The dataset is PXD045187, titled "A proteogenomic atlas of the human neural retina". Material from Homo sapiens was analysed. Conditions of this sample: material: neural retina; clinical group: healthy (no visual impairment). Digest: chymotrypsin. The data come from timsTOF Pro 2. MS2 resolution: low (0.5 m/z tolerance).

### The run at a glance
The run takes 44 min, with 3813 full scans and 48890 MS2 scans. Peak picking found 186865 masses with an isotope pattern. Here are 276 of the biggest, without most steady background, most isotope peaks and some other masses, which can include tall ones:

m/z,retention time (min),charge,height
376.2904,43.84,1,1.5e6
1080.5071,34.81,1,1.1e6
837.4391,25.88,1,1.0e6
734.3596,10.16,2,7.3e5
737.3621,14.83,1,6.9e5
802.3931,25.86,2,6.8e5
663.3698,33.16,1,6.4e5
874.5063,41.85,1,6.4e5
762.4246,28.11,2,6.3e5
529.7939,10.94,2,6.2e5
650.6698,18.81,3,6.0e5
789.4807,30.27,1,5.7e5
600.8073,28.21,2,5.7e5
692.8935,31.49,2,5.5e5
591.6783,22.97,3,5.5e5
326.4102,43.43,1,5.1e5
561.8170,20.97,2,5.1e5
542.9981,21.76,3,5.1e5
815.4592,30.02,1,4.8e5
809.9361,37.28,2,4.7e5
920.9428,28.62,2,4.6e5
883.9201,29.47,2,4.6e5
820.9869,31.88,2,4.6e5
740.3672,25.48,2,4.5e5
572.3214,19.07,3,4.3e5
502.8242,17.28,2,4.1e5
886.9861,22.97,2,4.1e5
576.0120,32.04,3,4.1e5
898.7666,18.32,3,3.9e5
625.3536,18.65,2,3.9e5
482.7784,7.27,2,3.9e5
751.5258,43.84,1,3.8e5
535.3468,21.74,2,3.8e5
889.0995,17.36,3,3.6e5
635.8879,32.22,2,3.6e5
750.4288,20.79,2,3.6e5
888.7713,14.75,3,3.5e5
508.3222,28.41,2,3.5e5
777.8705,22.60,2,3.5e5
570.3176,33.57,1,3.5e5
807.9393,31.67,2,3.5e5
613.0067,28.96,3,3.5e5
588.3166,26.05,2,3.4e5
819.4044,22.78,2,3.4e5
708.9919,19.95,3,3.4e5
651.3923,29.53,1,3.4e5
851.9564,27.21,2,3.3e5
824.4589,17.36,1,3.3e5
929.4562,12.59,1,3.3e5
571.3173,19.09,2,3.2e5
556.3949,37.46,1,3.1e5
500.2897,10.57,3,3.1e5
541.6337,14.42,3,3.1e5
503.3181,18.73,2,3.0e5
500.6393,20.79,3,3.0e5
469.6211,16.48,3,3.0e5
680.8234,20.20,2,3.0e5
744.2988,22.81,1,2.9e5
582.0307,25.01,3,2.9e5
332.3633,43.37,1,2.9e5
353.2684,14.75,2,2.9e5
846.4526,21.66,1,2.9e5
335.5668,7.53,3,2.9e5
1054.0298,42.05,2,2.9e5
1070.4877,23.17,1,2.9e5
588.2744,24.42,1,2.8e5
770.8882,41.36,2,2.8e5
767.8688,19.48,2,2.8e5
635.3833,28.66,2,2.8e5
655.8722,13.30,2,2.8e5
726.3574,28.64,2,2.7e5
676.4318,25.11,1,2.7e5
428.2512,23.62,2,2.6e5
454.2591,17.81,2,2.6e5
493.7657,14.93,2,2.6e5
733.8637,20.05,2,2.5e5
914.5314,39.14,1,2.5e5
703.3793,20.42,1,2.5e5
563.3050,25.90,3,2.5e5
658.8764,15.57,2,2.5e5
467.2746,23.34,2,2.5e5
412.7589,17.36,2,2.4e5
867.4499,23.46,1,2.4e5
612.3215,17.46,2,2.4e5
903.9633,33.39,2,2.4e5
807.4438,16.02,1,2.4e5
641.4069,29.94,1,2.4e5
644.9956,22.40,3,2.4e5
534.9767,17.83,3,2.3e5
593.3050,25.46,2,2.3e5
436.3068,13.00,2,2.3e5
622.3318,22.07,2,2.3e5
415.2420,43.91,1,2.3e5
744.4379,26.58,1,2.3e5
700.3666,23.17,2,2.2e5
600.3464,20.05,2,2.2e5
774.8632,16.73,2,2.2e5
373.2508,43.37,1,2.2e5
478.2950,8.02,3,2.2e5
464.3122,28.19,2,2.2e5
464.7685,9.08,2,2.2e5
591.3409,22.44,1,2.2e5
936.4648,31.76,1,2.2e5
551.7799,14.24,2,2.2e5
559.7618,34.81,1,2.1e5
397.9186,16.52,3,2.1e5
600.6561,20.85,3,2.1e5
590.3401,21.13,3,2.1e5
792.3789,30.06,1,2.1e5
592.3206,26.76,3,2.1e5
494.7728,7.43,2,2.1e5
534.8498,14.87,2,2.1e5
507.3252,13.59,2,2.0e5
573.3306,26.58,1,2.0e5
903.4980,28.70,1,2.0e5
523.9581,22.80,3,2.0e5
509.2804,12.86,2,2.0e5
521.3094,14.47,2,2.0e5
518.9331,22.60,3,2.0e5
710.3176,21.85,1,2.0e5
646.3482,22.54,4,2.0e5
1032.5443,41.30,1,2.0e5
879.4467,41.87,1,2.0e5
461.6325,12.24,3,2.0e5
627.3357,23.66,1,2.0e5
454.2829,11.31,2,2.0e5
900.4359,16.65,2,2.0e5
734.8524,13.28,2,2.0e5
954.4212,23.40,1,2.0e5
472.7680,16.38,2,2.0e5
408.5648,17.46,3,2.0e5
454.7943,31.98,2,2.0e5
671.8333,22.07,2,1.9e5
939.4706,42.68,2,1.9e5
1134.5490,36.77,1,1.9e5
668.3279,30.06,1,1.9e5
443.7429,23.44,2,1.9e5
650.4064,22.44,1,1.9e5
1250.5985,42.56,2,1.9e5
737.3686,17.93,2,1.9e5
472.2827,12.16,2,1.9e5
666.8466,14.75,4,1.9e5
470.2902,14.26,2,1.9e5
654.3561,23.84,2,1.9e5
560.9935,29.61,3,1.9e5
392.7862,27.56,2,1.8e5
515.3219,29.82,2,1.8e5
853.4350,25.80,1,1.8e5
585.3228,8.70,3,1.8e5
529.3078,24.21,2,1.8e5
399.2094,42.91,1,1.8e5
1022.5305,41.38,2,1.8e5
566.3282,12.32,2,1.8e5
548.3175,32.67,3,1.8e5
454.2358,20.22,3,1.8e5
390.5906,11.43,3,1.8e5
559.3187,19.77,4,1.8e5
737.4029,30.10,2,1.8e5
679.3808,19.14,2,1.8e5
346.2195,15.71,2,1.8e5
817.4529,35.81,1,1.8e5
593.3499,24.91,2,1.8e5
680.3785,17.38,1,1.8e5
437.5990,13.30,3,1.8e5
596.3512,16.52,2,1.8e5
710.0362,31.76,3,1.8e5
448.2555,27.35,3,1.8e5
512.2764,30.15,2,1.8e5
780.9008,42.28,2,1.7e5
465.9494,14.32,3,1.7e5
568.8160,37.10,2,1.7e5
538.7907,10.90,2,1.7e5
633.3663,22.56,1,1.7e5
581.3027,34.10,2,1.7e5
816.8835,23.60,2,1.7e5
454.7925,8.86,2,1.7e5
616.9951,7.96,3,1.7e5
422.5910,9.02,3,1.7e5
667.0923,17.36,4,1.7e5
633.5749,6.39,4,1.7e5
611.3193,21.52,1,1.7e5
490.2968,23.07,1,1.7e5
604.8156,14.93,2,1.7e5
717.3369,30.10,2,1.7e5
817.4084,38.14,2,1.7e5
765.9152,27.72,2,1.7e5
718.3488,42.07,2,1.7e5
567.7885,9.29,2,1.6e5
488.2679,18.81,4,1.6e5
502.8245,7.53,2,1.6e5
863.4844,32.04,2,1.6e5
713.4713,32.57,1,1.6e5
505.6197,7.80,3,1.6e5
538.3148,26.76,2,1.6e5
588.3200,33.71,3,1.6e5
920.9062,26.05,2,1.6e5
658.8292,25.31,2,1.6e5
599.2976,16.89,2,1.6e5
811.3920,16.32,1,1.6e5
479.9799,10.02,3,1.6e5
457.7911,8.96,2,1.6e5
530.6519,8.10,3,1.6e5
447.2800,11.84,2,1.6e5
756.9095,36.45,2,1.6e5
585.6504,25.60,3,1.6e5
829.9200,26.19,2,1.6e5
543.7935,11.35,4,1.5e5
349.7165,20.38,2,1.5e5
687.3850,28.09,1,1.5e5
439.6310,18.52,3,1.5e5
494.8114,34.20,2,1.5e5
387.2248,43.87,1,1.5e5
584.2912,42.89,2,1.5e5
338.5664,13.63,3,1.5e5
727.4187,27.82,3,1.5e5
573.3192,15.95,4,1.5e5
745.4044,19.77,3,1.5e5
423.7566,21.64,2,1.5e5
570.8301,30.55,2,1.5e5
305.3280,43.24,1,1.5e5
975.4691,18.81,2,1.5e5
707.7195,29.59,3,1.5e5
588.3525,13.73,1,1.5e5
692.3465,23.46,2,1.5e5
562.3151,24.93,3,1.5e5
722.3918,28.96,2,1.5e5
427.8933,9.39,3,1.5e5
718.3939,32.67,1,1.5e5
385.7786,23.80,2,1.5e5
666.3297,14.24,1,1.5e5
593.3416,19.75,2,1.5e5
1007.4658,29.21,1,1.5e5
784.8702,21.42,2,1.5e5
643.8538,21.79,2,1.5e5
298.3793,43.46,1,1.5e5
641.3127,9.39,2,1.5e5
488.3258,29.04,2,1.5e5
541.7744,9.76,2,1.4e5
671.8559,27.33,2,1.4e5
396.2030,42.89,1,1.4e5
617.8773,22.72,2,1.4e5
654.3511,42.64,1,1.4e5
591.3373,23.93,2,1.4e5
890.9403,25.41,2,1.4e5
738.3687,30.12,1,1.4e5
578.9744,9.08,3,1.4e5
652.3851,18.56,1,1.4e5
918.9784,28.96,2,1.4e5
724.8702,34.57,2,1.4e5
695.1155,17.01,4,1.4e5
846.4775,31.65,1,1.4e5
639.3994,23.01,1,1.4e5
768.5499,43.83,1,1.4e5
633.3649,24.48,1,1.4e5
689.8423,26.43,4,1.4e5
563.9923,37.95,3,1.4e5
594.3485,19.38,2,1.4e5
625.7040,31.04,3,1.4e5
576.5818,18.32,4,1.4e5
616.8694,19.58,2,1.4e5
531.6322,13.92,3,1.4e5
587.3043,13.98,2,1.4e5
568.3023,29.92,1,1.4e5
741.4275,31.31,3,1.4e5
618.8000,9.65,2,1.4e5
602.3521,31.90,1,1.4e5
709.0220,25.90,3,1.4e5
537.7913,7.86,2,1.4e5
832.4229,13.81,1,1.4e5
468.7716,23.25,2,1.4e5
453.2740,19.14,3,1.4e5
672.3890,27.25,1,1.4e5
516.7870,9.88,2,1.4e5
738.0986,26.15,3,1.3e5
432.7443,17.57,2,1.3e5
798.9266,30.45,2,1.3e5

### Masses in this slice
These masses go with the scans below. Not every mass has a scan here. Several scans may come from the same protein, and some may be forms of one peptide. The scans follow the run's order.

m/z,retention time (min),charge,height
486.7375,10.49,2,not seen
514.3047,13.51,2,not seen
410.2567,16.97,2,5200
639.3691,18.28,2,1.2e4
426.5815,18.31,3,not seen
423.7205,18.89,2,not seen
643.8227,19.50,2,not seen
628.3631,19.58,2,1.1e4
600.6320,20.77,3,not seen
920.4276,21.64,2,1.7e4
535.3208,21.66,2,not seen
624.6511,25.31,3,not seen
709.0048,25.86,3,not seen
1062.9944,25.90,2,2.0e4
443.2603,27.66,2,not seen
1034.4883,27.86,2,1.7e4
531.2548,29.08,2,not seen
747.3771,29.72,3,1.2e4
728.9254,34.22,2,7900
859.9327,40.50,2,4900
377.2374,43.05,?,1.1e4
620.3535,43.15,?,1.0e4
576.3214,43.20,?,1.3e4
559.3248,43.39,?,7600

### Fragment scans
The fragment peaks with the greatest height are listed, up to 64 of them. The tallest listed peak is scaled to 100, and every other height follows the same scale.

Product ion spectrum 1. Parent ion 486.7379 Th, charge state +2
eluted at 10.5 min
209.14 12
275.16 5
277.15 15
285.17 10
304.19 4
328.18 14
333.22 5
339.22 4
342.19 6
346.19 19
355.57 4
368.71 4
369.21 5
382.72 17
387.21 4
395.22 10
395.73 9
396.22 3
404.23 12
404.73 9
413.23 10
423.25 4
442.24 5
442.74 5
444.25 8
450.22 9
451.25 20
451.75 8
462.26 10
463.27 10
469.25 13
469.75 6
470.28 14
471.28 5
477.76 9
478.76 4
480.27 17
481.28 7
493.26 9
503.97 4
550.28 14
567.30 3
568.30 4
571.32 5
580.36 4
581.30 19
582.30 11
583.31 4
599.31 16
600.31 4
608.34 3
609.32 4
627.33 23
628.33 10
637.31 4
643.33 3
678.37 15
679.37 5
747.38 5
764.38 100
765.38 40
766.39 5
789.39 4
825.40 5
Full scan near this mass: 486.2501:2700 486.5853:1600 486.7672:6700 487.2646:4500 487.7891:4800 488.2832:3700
Peptide call: AHHFGKEF
Est. probability: 99%
Other contenders: none
From: Hemoglobin subunit beta (HBB, P68871) (or a close relative)
Annotated peaks:
209.14	b2
277.15	y2-H2O
328.18	b3-H2O
346.19	b3
382.72	y6 2+
404.23	b7 2+
423.25	y3
451.25	y7 2+
462.26	y4-H2O
477.76	precursor-H2O 2+
480.27	y4
481.28	y4 iso1
493.26	b4
550.28	b5
609.32	y5-H2O
627.33	y5
628.33	y5 iso1
678.37	b6
679.37	b6 iso1
747.38	y6-NH3
764.38	y6
765.38	y6 iso1
789.39	b7-H2O

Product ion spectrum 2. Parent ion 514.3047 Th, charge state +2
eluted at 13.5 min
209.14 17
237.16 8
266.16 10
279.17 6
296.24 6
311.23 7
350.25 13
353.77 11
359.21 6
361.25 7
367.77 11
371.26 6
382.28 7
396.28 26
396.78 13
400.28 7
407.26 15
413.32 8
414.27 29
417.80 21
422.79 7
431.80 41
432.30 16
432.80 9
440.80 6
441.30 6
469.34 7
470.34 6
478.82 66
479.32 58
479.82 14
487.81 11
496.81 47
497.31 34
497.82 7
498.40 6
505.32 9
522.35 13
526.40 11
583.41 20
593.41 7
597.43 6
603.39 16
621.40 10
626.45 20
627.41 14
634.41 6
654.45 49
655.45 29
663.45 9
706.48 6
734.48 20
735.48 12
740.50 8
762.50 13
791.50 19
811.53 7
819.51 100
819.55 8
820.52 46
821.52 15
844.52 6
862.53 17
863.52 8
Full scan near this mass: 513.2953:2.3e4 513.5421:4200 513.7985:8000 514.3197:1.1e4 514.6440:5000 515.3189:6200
Peptide call: AHGKKVLGAF
Est. probability: 99%
Other contenders: none
From: Hemoglobin subunit beta (HBB, P68871) (or a close relative)
Annotated peaks:
209.14	b2
237.16	y2
266.16	b3
407.26	y4
431.80	b9 2+
478.82	y9 2+
522.35	b5
593.41	a6
603.39	b6-H2O
621.40	b6
634.41	y6
706.48	a7
734.48	b7
735.48	b7 iso1
762.50	y7
791.50	b8
819.51	y8
844.52	b9-H2O
862.53	b9
863.52	b9 iso1

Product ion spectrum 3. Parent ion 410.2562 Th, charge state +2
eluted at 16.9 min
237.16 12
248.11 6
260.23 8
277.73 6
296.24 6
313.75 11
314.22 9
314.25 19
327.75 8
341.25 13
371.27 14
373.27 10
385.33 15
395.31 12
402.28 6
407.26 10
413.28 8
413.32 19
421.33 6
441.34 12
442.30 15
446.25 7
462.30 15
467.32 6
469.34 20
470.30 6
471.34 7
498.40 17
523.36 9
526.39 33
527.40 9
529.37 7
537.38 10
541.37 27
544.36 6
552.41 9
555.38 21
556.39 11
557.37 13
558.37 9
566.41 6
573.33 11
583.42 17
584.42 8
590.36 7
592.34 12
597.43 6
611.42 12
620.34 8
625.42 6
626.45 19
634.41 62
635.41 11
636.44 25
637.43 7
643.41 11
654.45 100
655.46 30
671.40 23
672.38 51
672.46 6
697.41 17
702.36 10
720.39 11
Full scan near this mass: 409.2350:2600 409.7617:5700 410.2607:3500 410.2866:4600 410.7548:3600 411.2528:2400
Compared with scan 2, this peptide measures about 208.10 Da lighter. The peaks in common include scan 2's y2, y4 and y6. Shifted by that mass: scan 2's b5 to 314.25 (b3 here), b6 to 413.32 (b4 here), b7 to 526.39 (b5 here), b8 to 583.42 (b6 here), b9 to 654.45 (b7 here).
Peptide call: GKKVLGAF
Est. probability: 98%
Other contenders: none
From: Hemoglobin subunit beta (HBB, P68871) (or a close relative)
Annotated peaks:
237.16	y2
296.24	b3-H2O
314.25	b3
395.31	b4-H2O
407.26	y4
413.32	b4
526.39	b5
527.40	b5 iso1
566.41	b6-NH3
583.42	b6
584.42	b6 iso1
634.41	y6
635.41	y6 iso1
636.44	b7-H2O
654.45	b7
655.46	b7 iso1

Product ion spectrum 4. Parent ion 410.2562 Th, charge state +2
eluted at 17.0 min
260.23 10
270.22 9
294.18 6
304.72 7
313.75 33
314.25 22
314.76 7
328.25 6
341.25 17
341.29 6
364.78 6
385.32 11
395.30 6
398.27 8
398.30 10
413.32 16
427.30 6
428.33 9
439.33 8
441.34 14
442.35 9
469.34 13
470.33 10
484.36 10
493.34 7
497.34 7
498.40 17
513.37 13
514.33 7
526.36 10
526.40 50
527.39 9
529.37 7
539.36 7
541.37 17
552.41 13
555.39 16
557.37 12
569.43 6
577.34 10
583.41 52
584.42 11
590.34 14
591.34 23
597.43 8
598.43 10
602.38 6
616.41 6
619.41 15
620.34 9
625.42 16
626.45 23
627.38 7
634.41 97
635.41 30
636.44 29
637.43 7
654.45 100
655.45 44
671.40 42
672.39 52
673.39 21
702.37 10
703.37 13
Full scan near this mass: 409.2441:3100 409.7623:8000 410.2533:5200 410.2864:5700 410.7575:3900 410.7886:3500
Same precursor as scan 3 and at about the same time. Recurring here: that scan's b3, b4, b5, b6, b7 and y6.
Peptide call: GKKVLGAF
Est. probability: 98%
Other contenders: none
From: Hemoglobin subunit beta (HBB, P68871) (or a close relative)
Annotated peaks:
294.18	y3
314.25	b3
395.30	b4-H2O
413.32	b4
526.40	b5
527.39	b5 iso1
583.41	b6
584.42	b6 iso1
616.41	y6-H2O
634.41	y6
635.41	y6 iso1
654.45	b7
655.45	b7 iso1

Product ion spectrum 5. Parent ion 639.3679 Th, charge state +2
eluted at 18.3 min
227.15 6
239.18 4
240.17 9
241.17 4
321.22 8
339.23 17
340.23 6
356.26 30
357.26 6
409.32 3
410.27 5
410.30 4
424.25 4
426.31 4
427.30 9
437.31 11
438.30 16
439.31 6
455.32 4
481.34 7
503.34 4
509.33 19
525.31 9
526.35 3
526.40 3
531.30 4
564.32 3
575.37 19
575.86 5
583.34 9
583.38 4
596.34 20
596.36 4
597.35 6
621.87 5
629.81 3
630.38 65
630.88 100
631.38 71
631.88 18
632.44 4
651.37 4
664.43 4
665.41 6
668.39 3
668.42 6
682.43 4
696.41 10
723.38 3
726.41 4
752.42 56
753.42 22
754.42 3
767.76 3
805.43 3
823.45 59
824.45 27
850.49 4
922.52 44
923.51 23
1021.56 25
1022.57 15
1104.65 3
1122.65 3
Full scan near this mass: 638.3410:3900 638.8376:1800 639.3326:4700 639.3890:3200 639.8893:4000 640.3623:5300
Peptide call: QKVVAGVANALAH
Est. probability: 99%
Other contenders: none
From: Hemoglobin subunit beta (HBB, P68871) (or a close relative)
Annotated peaks:
227.15	y2
239.18	b2-H2O
240.17	b2-NH3
339.23	b3-NH3
340.23	y3
356.26	b3
357.26	b3 iso1
427.30	a4
437.31	b4-H2O
438.30	b4-NH3
439.31	b4-NH3 iso1
455.32	b4
509.33	b5-NH3
525.31	y5
575.37	y12 2+
583.34	b6
596.34	y6
630.38	precursor-H2O 2+
664.43	b7-H2O
665.41	b7-NH3
682.43	b7
752.42	y8
805.43	y9-H2O
823.45	y9
824.45	y9 iso1
850.49	b9-NH3
922.52	y10
923.51	y10 iso1
1021.56	y11
1022.57	y11 iso1
1104.65	b12-H2O
1122.65	b12

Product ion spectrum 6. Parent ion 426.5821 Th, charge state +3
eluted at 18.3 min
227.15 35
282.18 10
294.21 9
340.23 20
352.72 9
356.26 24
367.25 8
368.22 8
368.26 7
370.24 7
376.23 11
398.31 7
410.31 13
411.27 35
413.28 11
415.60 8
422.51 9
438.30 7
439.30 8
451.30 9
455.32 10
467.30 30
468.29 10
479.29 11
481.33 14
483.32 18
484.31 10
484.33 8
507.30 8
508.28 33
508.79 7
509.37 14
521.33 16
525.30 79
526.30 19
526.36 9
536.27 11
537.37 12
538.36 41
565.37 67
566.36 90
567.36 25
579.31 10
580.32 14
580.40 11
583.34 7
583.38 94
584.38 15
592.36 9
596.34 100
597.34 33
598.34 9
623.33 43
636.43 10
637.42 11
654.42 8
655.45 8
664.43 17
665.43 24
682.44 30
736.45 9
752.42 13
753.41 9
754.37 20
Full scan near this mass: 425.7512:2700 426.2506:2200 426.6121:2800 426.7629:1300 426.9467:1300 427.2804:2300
Same neutral mass as scan 5, at another charge and at about the same time. The peaks in common include scan 5's b4, b6, b7, y2, y3, y5, y6 and y8.
Peptide call: QKVVAGVANALAH
Est. probability: 99%
Other contenders: none
From: Hemoglobin subunit beta (HBB, P68871) (or a close relative)
Annotated peaks:
227.15	y2
340.23	y3
356.26	b3
411.27	y4
438.30	b4-NH3
455.32	b4
507.30	y5-H2O
508.28	y5-NH3 or b5-H2O
525.30	y5
583.38	b6
584.38	b6 iso1
596.34	y6
597.34	y6 iso1
664.43	b7-H2O
682.44	b7
752.42	y8

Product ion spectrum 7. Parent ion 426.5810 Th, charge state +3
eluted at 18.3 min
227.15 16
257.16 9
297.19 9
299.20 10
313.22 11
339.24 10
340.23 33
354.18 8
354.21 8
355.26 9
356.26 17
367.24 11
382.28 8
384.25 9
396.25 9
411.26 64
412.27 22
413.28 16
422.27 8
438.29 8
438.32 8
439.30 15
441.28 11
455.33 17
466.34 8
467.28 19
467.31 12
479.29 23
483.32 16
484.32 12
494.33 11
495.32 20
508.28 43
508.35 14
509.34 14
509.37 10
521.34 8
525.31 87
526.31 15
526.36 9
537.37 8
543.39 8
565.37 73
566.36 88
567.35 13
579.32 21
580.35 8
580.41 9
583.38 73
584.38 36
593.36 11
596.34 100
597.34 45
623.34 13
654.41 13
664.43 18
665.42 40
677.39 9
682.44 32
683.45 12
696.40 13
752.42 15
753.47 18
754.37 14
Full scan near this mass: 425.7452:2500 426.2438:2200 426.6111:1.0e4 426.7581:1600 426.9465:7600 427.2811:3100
Same neutral mass as scan 5, at another charge and at about the same time. Shared peaks include scan 5's b4, b6, b7, y2, y3, y5, y6 and y8.
Peptide call: QKVVAGVANALAH
Est. probability: 99%
Other contenders: none
From: Hemoglobin subunit beta (HBB, P68871) (or a close relative)
Annotated peaks:
227.15	y2
257.16	b2
340.23	y3
356.26	b3
411.26	y4
438.29	b4-NH3
455.33	b4
508.28	y5-NH3 or b5-H2O
525.31	y5
583.38	b6
584.38	b6 iso1
596.34	y6
597.34	y6 iso1
664.43	b7-H2O
682.44	b7
683.45	b7 iso1
752.42	y8
753.47	b8

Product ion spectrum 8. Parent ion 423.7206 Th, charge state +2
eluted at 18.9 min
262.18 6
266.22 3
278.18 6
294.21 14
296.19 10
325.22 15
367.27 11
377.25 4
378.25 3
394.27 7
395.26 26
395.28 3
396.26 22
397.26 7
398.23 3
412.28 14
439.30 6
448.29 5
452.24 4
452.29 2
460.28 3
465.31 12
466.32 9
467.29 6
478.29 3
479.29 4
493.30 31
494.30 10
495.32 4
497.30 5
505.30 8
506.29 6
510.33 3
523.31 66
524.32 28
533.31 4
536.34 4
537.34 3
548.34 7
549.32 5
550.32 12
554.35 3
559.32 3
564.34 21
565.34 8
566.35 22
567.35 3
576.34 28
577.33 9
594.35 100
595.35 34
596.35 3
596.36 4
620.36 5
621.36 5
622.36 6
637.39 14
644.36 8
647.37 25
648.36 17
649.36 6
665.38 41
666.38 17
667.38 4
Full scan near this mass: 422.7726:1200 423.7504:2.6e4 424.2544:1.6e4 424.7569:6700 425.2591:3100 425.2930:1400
Peptide call: TPPVQAAY
Est. probability: 99%
Other contenders: none
From: Hemoglobin subunit beta (HBB, P68871) (or a close relative)
Annotated peaks:
278.18	b3-H2O
296.19	b3
367.27	a4
377.25	b4-H2O
395.26	b4
452.24	y4
505.30	b5-H2O
523.31	b5
524.32	b5 iso1
566.35	a6
576.34	b6-H2O
594.35	b6
595.35	b6 iso1
637.39	a7
647.37	b7-H2O
665.38	b7
666.38	b7 iso1

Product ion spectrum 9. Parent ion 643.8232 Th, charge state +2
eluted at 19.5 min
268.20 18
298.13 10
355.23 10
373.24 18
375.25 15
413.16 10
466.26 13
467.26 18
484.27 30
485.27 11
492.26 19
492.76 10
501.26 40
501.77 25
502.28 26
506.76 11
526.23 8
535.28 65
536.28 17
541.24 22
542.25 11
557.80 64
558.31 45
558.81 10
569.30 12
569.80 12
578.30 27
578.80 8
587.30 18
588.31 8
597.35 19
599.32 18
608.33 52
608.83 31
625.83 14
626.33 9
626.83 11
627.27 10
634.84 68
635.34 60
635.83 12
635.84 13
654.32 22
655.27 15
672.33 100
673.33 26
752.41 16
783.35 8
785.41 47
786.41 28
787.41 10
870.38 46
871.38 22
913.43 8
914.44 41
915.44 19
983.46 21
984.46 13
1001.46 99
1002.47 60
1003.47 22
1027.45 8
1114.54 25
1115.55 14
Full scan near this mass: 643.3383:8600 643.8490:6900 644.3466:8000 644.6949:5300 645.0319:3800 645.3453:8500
Peptide call: ATLSELHC[Carbamidomethyl]DKL
Est. probability: 99%
Other contenders: none
From: Hemoglobin subunit beta (HBB, P68871) (or a close relative)
Annotated peaks:
268.20	b3-H2O
355.23	b4-H2O
373.24	b4
375.25	y3
484.27	b5-H2O
485.27	b5-H2O iso1
501.26	y8 2+
535.28	y4
536.28	y4 iso1
557.80	y9 2+
587.30	a6
597.35	b6-H2O
608.33	y10 2+
634.84	precursor-H2O 2+
654.32	y5-H2O
672.33	y5
673.33	y5 iso1
752.41	b7
785.41	y6
786.41	y6 iso1
914.44	y7
915.44	y7 iso1
983.46	y8-H2O
1001.46	y8
1002.47	y8 iso1
1027.45	b9
1114.54	y9
1115.55	y9 iso1

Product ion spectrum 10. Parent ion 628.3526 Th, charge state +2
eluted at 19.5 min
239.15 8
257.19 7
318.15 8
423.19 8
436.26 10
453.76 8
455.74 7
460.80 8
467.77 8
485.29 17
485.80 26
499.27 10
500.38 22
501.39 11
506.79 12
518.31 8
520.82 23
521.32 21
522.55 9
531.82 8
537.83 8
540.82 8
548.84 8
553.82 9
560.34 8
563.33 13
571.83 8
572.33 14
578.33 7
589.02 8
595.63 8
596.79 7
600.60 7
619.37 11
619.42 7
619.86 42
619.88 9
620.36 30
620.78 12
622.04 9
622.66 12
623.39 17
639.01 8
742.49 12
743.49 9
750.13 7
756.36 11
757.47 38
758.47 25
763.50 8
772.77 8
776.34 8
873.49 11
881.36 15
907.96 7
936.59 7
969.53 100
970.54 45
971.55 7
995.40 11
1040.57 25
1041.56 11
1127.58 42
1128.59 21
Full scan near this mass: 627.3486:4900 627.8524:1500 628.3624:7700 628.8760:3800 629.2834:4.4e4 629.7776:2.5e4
Peptide call: KSAPDQEVRIL
Est. probability: 99%
Other contenders: none
From: ADP-ribosylation factor-like protein 3 (ARL3, P36405)
Annotated peaks:
485.29	y8 2+
499.27	b5
500.38	y4
520.82	y9 2+
619.37	precursor-H2O 2+
756.36	b7
757.47	y6
969.53	y8
970.54	y8 iso1
1040.57	y9
1041.56	y9 iso1
1127.58	y10
1128.59	y10 iso1

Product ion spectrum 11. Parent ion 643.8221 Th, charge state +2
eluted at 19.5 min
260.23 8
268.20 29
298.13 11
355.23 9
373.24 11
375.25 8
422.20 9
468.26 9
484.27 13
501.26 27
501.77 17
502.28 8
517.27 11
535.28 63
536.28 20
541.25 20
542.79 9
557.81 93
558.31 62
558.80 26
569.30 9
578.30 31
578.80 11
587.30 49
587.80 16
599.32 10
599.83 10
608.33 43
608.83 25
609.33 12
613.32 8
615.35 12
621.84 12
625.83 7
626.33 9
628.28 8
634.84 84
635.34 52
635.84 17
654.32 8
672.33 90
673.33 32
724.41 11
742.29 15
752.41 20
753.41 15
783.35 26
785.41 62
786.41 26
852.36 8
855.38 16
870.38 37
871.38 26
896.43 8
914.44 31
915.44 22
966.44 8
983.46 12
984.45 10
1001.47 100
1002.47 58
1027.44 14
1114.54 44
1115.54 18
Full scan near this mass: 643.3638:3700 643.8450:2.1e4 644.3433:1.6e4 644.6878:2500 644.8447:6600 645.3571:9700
The same precursor as scan 9 and at about the same time. The peaks in common include that scan's y5, y6, y7, y8, y8 2+, y9, y9 2+ and y10 2+.
Peptide call: ATLSELHC[Carbamidomethyl]DKL
Est. probability: 99%
Other contenders: none
From: Hemoglobin subunit beta (HBB, P68871) (or a close relative)
Annotated peaks:
260.23	y2
268.20	b3-H2O
355.23	b4-H2O
373.24	b4
375.25	y3
484.27	b5-H2O
501.26	y8 2+
517.27	y4-H2O
535.28	y4
536.28	y4 iso1
557.81	y9 2+
578.30	b10 2+
608.33	y10 2+
615.35	b6
634.84	precursor-H2O 2+
654.32	y5-H2O
672.33	y5
673.33	y5 iso1
724.41	a7
752.41	b7
785.41	y6
786.41	y6 iso1
896.43	y7-H2O
914.44	y7
915.44	y7 iso1
983.46	y8-H2O
1001.47	y8
1002.47	y8 iso1
1027.44	b9
1114.54	y9
1115.54	y9 iso1

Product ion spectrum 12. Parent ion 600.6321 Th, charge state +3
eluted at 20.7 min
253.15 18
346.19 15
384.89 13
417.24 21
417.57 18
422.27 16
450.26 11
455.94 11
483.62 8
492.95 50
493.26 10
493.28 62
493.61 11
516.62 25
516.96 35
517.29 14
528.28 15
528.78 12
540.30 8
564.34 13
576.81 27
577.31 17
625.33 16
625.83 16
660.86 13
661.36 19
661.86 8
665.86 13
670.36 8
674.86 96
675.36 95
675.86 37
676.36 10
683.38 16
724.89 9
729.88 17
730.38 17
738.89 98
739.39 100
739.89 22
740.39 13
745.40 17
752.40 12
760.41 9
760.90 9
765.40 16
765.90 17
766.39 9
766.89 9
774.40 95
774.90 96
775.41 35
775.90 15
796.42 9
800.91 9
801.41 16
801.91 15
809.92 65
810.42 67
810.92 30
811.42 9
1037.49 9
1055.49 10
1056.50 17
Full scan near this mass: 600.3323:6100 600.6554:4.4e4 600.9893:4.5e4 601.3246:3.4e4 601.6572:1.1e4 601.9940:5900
Compared with scan 1, this peptide measures about 827.41 Da heavier. Shared peaks include that scan's b3 and b4. Moved by the same mass, divided by the ion's charge: that scan's y6 2+ to 796.42 (y14 2+ here).
Peptide call: AHHFGKEFTPPVQAAY
Est. probability: 99%
Other contenders: none
From: Hemoglobin subunit beta (HBB, P68871) (or a close relative)
Annotated peaks:
253.15	y2
346.19	b3
493.28	b4
516.96	b14 3+
528.28	b9 2+
576.81	b10 2+
625.33	b11 2+
661.36	b6-NH3
674.86	b12 2+
738.89	b13 2+
745.40	y7
774.40	b14 2+
796.42	y14 2+
809.92	b15 2+
1055.49	b9

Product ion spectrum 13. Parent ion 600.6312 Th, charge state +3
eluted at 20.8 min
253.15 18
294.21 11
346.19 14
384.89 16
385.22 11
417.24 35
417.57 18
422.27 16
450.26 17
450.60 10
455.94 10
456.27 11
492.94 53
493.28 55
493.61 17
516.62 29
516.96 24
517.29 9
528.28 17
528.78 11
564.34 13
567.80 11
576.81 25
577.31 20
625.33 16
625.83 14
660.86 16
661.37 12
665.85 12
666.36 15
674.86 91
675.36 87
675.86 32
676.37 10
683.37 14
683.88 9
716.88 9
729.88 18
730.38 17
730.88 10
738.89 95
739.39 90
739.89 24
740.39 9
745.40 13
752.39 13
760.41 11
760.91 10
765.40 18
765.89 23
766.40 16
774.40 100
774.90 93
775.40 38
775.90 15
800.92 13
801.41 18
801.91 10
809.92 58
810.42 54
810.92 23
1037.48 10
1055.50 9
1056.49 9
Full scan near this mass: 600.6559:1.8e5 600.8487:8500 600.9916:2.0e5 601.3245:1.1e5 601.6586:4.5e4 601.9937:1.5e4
The same precursor as scan 12 and at about the same time. Recurring here: scan 12's b10 2+, b11 2+, b12 2+, b13 2+, b14 2+, b15 2+, y2 and y7.
Peptide call: AHHFGKEFTPPVQAAY
Est. probability: 99%
Other contenders: none
From: Hemoglobin subunit beta (HBB, P68871) (or a close relative)
Annotated peaks:
253.15	y2
346.19	b3
417.24	b11 3+
493.28	b4
528.28	b9 2+
576.81	b10 2+
625.33	b11 2+
661.37	b6-NH3
674.86	b12 2+
738.89	b13 2+
745.40	y7
774.40	b14 2+
809.92	b15 2+
1055.50	b9

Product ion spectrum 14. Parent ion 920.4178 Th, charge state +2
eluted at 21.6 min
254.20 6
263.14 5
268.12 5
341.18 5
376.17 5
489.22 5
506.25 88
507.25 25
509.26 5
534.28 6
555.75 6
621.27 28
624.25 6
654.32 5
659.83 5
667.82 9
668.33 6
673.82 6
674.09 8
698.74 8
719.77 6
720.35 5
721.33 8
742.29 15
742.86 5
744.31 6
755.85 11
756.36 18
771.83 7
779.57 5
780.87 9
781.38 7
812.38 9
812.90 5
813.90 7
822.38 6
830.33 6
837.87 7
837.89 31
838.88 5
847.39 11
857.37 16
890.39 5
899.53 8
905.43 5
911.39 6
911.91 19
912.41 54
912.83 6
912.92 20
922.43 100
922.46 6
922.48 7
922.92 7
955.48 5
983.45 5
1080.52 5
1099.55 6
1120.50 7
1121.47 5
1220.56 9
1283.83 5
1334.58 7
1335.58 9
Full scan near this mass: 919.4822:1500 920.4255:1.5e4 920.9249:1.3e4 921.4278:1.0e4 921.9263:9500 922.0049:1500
Peptide call: SELHC[Carbamidomethyl]DKLHVDPENF
Est. probability: 99%
Other contenders: none
From: Hemoglobin subunit beta (HBB, P68871) (or a close relative)
Annotated peaks:
263.14	y2-NH3
489.22	y4-NH3
506.25	y4
507.25	y4 iso1
621.27	y5
667.82	b11 2+
720.35	y6
742.29	b6
755.85	y12 2+
780.87	b13 2+
812.38	y13 2+
837.89	b14 2+
857.37	y7
911.39	precursor-H2O 2+
955.48	a8
983.45	b8
1080.52	y9-H2O
1120.50	b9
1121.47	b9 iso1
1334.58	b11

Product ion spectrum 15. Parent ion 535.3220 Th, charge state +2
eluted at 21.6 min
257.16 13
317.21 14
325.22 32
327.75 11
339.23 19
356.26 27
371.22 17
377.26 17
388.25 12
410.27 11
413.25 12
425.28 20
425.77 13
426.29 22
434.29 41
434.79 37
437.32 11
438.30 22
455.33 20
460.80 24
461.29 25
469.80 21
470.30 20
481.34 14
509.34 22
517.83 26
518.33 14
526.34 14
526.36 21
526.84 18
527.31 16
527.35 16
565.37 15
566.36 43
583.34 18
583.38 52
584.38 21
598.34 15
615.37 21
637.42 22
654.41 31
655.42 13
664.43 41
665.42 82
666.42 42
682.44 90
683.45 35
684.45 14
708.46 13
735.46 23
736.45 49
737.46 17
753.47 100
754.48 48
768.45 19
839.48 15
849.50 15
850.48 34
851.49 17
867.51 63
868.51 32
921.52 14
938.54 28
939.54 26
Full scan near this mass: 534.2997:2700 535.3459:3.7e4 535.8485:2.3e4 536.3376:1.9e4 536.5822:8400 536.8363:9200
Compared with scan 7, the neutral mass is about 208.09 Da lighter. Shared peaks include scan 7's b2, b3, b4, b6, b7 and b8. Shifted by that mass: that scan's y5 to 317.21 (y3 here), y6 to 388.25 (y4 here).
Peptide call: QKVVAGVANAL
Est. probability: 99%
Other contenders: none
From: Hemoglobin subunit beta (HBB, P68871) (or a close relative)
Annotated peaks:
257.16	b2
317.21	y3
339.23	b3-NH3
356.26	b3
371.22	y4-NH3
388.25	y4
434.29	b9 2+
437.32	b4-H2O
438.30	b4-NH3
455.33	b4
509.34	b5-NH3
565.37	b6-H2O
566.36	b6-NH3
583.38	b6
584.38	b6 iso1
598.34	y7-NH3
615.37	y7
664.43	b7-H2O
665.42	b7-NH3
666.42	b7-NH3 iso1
682.44	b7
683.45	b7 iso1
735.46	b8-H2O
736.45	b8-NH3
737.46	b8-NH3 iso1
753.47	b8
754.48	b8 iso1
849.50	b9-H2O
850.48	b9-NH3
851.49	b9-NH3 iso1
867.51	b9
868.51	b9 iso1
921.52	b10-NH3
938.54	b10

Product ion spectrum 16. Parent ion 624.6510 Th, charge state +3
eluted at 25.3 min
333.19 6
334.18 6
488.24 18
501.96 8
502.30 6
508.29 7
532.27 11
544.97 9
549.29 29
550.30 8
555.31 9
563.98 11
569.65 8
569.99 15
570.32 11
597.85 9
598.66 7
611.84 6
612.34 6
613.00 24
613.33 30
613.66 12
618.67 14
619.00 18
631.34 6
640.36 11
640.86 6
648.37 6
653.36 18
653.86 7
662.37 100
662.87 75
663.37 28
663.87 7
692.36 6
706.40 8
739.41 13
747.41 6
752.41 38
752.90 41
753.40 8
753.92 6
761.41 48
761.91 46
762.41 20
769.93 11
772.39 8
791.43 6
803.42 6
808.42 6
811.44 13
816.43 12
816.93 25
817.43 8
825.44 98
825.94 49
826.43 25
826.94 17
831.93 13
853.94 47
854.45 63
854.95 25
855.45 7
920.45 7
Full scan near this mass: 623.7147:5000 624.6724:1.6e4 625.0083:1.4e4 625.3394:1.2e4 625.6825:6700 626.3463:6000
Peptide call: KQLASEDISHITPTQGF
Est. probability: 99%
Other contenders: none
From: ADP-ribosylation factor-like protein 3 (ARL3, P36405)
Annotated peaks:
333.19	y3-H2O
334.18	y3-NH3
532.27	y5-NH3
549.29	y5
550.30	y5 iso1
555.31	b10 2+
611.84	b11 2+
619.00	precursor-H2O 3+
640.36	b6-NH3
653.36	b12-H2O 2+
662.37	b12 2+
761.41	b14 2+
772.39	b7
808.42	y15 2+
816.43	b15-H2O 2+
825.44	b15 2+
853.94	b16 2+

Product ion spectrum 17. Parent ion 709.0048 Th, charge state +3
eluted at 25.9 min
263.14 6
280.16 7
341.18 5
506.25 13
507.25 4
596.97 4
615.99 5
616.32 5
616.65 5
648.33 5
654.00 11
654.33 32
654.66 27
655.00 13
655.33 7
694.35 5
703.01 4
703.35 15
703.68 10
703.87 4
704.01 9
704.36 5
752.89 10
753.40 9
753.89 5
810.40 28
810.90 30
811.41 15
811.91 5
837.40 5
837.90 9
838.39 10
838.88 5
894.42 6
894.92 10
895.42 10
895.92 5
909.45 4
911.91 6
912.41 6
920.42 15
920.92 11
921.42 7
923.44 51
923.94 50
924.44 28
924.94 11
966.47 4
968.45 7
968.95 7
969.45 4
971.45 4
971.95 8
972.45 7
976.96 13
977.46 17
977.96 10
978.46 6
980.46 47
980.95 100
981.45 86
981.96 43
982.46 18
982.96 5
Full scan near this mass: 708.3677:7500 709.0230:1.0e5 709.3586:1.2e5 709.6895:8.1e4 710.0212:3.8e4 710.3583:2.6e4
Against scan 14, the neutral mass is about 285.17 Da heavier. The peaks in common include scan 14's y4. Shifted by that mass, divided by the ion's charge: that scan's b11 2+ to 810.40 (b14 2+ here), b13 2+ to 923.44 (b16 2+ here), b14 2+ to 980.95 (b17 2+ here).
Peptide call: ATLSELHC[Carbamidomethyl]DKLHVDPENF
Est. probability: 99%
Other contenders: none
From: Hemoglobin subunit beta (HBB, P68871) (or a close relative)
Annotated peaks:
263.14	y2-NH3
280.16	y2
506.25	y4
507.25	y4 iso1
654.33	b17 3+
752.89	b13 2+
810.40	b14 2+
894.42	b8-H2O
912.41	b8
920.42	y15 2+
923.44	b16 2+
971.95	b17-NH3 2+ or b17-H2O 2+
977.46	y16 2+
980.95	b17 2+

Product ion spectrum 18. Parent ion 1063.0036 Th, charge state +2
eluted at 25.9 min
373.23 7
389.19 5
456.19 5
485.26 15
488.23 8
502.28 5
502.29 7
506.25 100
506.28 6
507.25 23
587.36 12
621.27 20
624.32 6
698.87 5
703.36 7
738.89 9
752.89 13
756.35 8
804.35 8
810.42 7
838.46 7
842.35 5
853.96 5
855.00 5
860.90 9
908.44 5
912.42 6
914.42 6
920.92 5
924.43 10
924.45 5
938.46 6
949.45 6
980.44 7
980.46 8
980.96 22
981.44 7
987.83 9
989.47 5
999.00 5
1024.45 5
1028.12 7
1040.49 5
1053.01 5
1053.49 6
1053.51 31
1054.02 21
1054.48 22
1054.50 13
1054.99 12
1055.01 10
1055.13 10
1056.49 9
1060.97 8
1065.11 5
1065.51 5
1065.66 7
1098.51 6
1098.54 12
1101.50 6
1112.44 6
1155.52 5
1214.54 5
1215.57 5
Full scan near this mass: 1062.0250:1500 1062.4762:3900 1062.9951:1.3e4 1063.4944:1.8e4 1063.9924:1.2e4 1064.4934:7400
The same neutral mass as scan 17, at another charge and at about the same time. Shared peaks include scan 17's b8, b13 2+ and y4.
Peptide call: ATLSELHC[Carbamidomethyl]DKLHVDPENF
Est. probability: 99%
Other contenders: none
From: Hemoglobin subunit beta (HBB, P68871) (or a close relative)
Annotated peaks:
373.23	b4
488.23	y4-H2O
502.29	b5
506.25	y4
587.36	a6
621.27	y5
752.89	b13 2+
912.42	b8
1053.51	precursor-H2O 2+
1098.54	y9
1155.52	b10

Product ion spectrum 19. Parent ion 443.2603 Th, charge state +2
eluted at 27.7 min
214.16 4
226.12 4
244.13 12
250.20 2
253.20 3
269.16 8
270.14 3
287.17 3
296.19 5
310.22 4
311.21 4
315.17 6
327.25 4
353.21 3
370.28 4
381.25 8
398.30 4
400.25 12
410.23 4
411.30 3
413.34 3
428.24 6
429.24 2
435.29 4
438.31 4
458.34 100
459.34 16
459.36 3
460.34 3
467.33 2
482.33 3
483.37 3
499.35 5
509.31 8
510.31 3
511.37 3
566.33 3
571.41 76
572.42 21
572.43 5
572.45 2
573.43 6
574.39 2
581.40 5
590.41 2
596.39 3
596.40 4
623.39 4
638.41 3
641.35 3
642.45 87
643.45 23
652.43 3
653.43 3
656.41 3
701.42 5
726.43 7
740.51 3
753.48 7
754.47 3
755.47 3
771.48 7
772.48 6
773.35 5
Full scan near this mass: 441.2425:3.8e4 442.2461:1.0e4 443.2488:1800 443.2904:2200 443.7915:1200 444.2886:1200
Peptide call: GGEALGRLL
Est. probability: 99%
Other contenders: none
From: Hemoglobin subunit beta (HBB, P68871) (or a close relative)
Annotated peaks:
226.12	b3-H2O
244.13	b3
315.17	b4
400.25	a5
410.23	b5-H2O
428.24	b5
458.34	y4
459.34	y4 iso1
467.33	b6-H2O
571.41	y5
572.42	y5 iso1
623.39	b7-H2O
641.35	b7
642.45	y6
643.45	y6 iso1
753.48	y7-H2O
771.48	y7

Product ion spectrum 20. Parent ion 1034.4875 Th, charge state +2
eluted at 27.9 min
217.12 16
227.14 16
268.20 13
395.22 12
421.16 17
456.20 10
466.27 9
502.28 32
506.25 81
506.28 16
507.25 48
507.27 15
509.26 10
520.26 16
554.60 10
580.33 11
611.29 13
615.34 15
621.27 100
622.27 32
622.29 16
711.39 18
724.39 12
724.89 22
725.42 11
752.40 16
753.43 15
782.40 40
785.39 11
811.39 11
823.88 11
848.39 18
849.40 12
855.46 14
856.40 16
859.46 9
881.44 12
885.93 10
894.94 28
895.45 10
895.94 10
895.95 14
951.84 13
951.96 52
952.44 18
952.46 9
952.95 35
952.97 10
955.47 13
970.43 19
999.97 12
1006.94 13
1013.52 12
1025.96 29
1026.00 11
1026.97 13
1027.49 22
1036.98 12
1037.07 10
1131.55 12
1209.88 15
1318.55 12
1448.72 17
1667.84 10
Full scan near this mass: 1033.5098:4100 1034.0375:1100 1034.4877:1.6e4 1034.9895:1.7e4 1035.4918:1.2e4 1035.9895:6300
Compared with scan 17, this peptide measures about 57.03 Da lighter. Shared peaks include that scan's y4. Moved by the same mass, divided by the ion's charge: scan 17's b8 to 855.46, b16 2+ to 894.94, b17 2+ to 951.96.
Peptide call: ATLSELHCDKLHVDPENF
Est. probability: 99%
Other contenders: none
From: Hemoglobin subunit beta (HBB, P68871) (or a close relative)
Annotated peaks:
268.20	b3-H2O
502.28	b5
506.25	y4
615.34	b6
621.27	y5
622.27	y5 iso1
724.39	a7
752.40	b7
848.39	y14 2+
855.46	b8
894.94	b16 2+
951.96	b17 2+
952.44	b9-H2O or y8-H2O
970.43	y8 or b9

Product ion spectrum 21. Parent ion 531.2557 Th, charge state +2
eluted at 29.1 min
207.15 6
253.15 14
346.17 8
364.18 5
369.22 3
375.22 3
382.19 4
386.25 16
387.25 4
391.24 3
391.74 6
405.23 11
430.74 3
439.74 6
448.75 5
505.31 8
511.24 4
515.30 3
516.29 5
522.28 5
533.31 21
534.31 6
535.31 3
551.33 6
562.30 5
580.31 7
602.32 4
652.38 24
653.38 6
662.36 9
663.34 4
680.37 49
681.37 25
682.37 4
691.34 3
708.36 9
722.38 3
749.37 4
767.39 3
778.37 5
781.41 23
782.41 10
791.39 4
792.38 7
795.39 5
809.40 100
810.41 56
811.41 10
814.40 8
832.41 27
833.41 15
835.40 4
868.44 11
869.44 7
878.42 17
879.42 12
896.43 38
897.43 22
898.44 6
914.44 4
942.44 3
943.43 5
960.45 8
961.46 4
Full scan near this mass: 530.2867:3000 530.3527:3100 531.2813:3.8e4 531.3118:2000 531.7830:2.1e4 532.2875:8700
Peptide call: TQRFFESF
Est. probability: 99%
Other contenders: none
From: Hemoglobin subunit beta (HBB, P68871) (or a close relative)
Annotated peaks:
253.15	y2
364.18	y3-H2O
369.22	b3-NH3
382.19	y3
386.25	b3
387.25	b3 iso1
405.23	b6 2+
505.31	a4
511.24	y4-H2O
515.30	b4-H2O
516.29	b4-NH3
522.28	precursor-H2O 2+
533.31	b4
534.31	b4 iso1
652.38	a5
662.36	b5-H2O
680.37	b5
681.37	b5 iso1
781.41	a6
791.39	b6-H2O
792.38	b6-NH3
809.40	b6
810.41	b6 iso1
814.40	y6-H2O
832.41	y6
833.41	y6 iso1
868.44	a7
878.42	b7-H2O
896.43	b7
897.43	b7 iso1
942.44	y7-H2O
943.43	y7-NH3
960.45	y7
961.46	y7 iso1

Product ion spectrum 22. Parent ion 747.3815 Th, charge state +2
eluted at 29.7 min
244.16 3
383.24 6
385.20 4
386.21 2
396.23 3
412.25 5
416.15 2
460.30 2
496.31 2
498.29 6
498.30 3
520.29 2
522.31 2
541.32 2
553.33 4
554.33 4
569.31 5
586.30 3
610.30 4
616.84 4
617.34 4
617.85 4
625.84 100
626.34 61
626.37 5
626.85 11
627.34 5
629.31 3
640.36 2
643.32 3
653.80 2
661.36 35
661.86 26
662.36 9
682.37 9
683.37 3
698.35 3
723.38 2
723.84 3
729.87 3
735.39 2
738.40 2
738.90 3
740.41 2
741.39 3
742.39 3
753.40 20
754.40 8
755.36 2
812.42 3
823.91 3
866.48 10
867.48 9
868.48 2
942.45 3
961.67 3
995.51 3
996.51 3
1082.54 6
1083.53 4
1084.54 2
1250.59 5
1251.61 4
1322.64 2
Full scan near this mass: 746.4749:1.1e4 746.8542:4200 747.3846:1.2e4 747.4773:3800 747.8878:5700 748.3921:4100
Peptide call: TAAPASEIAEGLNLH
Est. probability: 99%
Other contenders: none
From: ADP-ribosylation factor-like protein 3 (ARL3, P36405)
Annotated peaks:
244.16	b3
383.24	y3
412.25	b5
496.31	y4
498.29	y9 2+
553.33	y5
610.30	b7-H2O
625.84	y12 2+
661.36	y13 2+
682.37	y6
683.37	y6 iso1
723.38	b8-H2O
735.39	y7-H2O
738.40	precursor-H2O 2+
741.39	b8
753.40	y7
754.40	y7 iso1
812.42	b9
866.48	y8
995.51	y9
1082.54	y10
1250.59	y12
1251.61	y12 iso1

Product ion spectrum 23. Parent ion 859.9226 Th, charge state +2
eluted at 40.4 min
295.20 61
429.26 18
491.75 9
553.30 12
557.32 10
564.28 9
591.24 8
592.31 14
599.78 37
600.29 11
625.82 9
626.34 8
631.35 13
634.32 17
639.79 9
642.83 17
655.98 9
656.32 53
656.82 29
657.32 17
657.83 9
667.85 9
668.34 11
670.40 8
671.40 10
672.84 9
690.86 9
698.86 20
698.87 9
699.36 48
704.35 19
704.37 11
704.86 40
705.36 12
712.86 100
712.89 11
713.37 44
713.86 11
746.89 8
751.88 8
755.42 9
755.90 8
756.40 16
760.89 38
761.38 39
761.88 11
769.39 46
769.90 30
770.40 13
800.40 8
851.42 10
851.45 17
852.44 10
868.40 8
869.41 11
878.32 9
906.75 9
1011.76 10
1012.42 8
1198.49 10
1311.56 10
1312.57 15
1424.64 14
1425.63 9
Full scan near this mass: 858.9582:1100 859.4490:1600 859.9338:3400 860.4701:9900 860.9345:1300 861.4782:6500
Peptide call: WKNYFENTDILIY
Est. probability: 99%
Other contenders: none
From: ADP-ribosylation factor-like protein 3 (ARL3, P36405)
Annotated peaks:
295.20	y2
429.26	b3
491.75	b7 2+
564.28	a4
592.31	b4
599.78	b9 2+
656.32	b10 2+
712.86	b11 2+
769.39	b12 2+
851.45	y7
852.44	y7 iso1
868.40	b6
1198.49	b9
1311.56	b10
1424.64	b11
1425.63	b11 iso1

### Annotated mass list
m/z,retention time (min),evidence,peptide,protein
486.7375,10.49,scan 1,AHHFGKEF,HBB (or a close relative)
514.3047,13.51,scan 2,AHGKKVLGAF,HBB (or a close relative)
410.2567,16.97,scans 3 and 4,GKKVLGAF,HBB (or a close relative)
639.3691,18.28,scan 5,QKVVAGVANALAH,HBB (or a close relative)
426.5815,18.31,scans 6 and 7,QKVVAGVANALAH,HBB (or a close relative)
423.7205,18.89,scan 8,TPPVQAAY,HBB (or a close relative)
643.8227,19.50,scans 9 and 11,ATLSELHC[Carbamidomethyl]DKL,HBB (or a close relative)
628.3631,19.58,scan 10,KSAPDQEVRIL,ARL3
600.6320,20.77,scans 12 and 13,AHHFGKEFTPPVQAAY,HBB (or a close relative)
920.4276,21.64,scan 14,SELHC[Carbamidomethyl]DKLHVDPENF,HBB (or a close relative)
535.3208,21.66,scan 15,QKVVAGVANAL,HBB (or a close relative)
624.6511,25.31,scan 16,KQLASEDISHITPTQGF,ARL3
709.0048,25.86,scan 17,ATLSELHC[Carbamidomethyl]DKLHVDPENF,HBB (or a close relative)
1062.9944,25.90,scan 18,ATLSELHC[Carbamidomethyl]DKLHVDPENF,HBB (or a close relative)
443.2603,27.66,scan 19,GGEALGRLL,HBB (or a close relative)
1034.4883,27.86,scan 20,ATLSELHCDKLHVDPENF,HBB (or a close relative)
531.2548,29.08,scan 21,TQRFFESF,HBB (or a close relative)
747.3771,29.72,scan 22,TAAPASEIAEGLNLH,ARL3
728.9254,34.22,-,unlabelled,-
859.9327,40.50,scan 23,WKNYFENTDILIY,ARL3
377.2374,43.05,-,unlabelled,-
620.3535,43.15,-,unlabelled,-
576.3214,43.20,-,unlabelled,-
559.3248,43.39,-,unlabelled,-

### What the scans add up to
- Scans 1, 2, 3, 4, 5, 6, 7, 8, 9, 11, 12, 13, 14, 15, 17, 18, 19, 20 and 21: 12 peptides of Hemoglobin subunit beta (HBB, P68871). These scans cover residues 25-33, 39-46, 63-72, 87-104 and 116-144 of its 147 residues. 7 of the peptides could also come from a close relative.
- Scans 10, 16, 22 and 23: 4 peptides of ADP-ribosylation factor-like protein 3 (ARL3, P36405). These scans cover residues 11-21, 35-51, 78-90 and 132-146 of its 182 residues.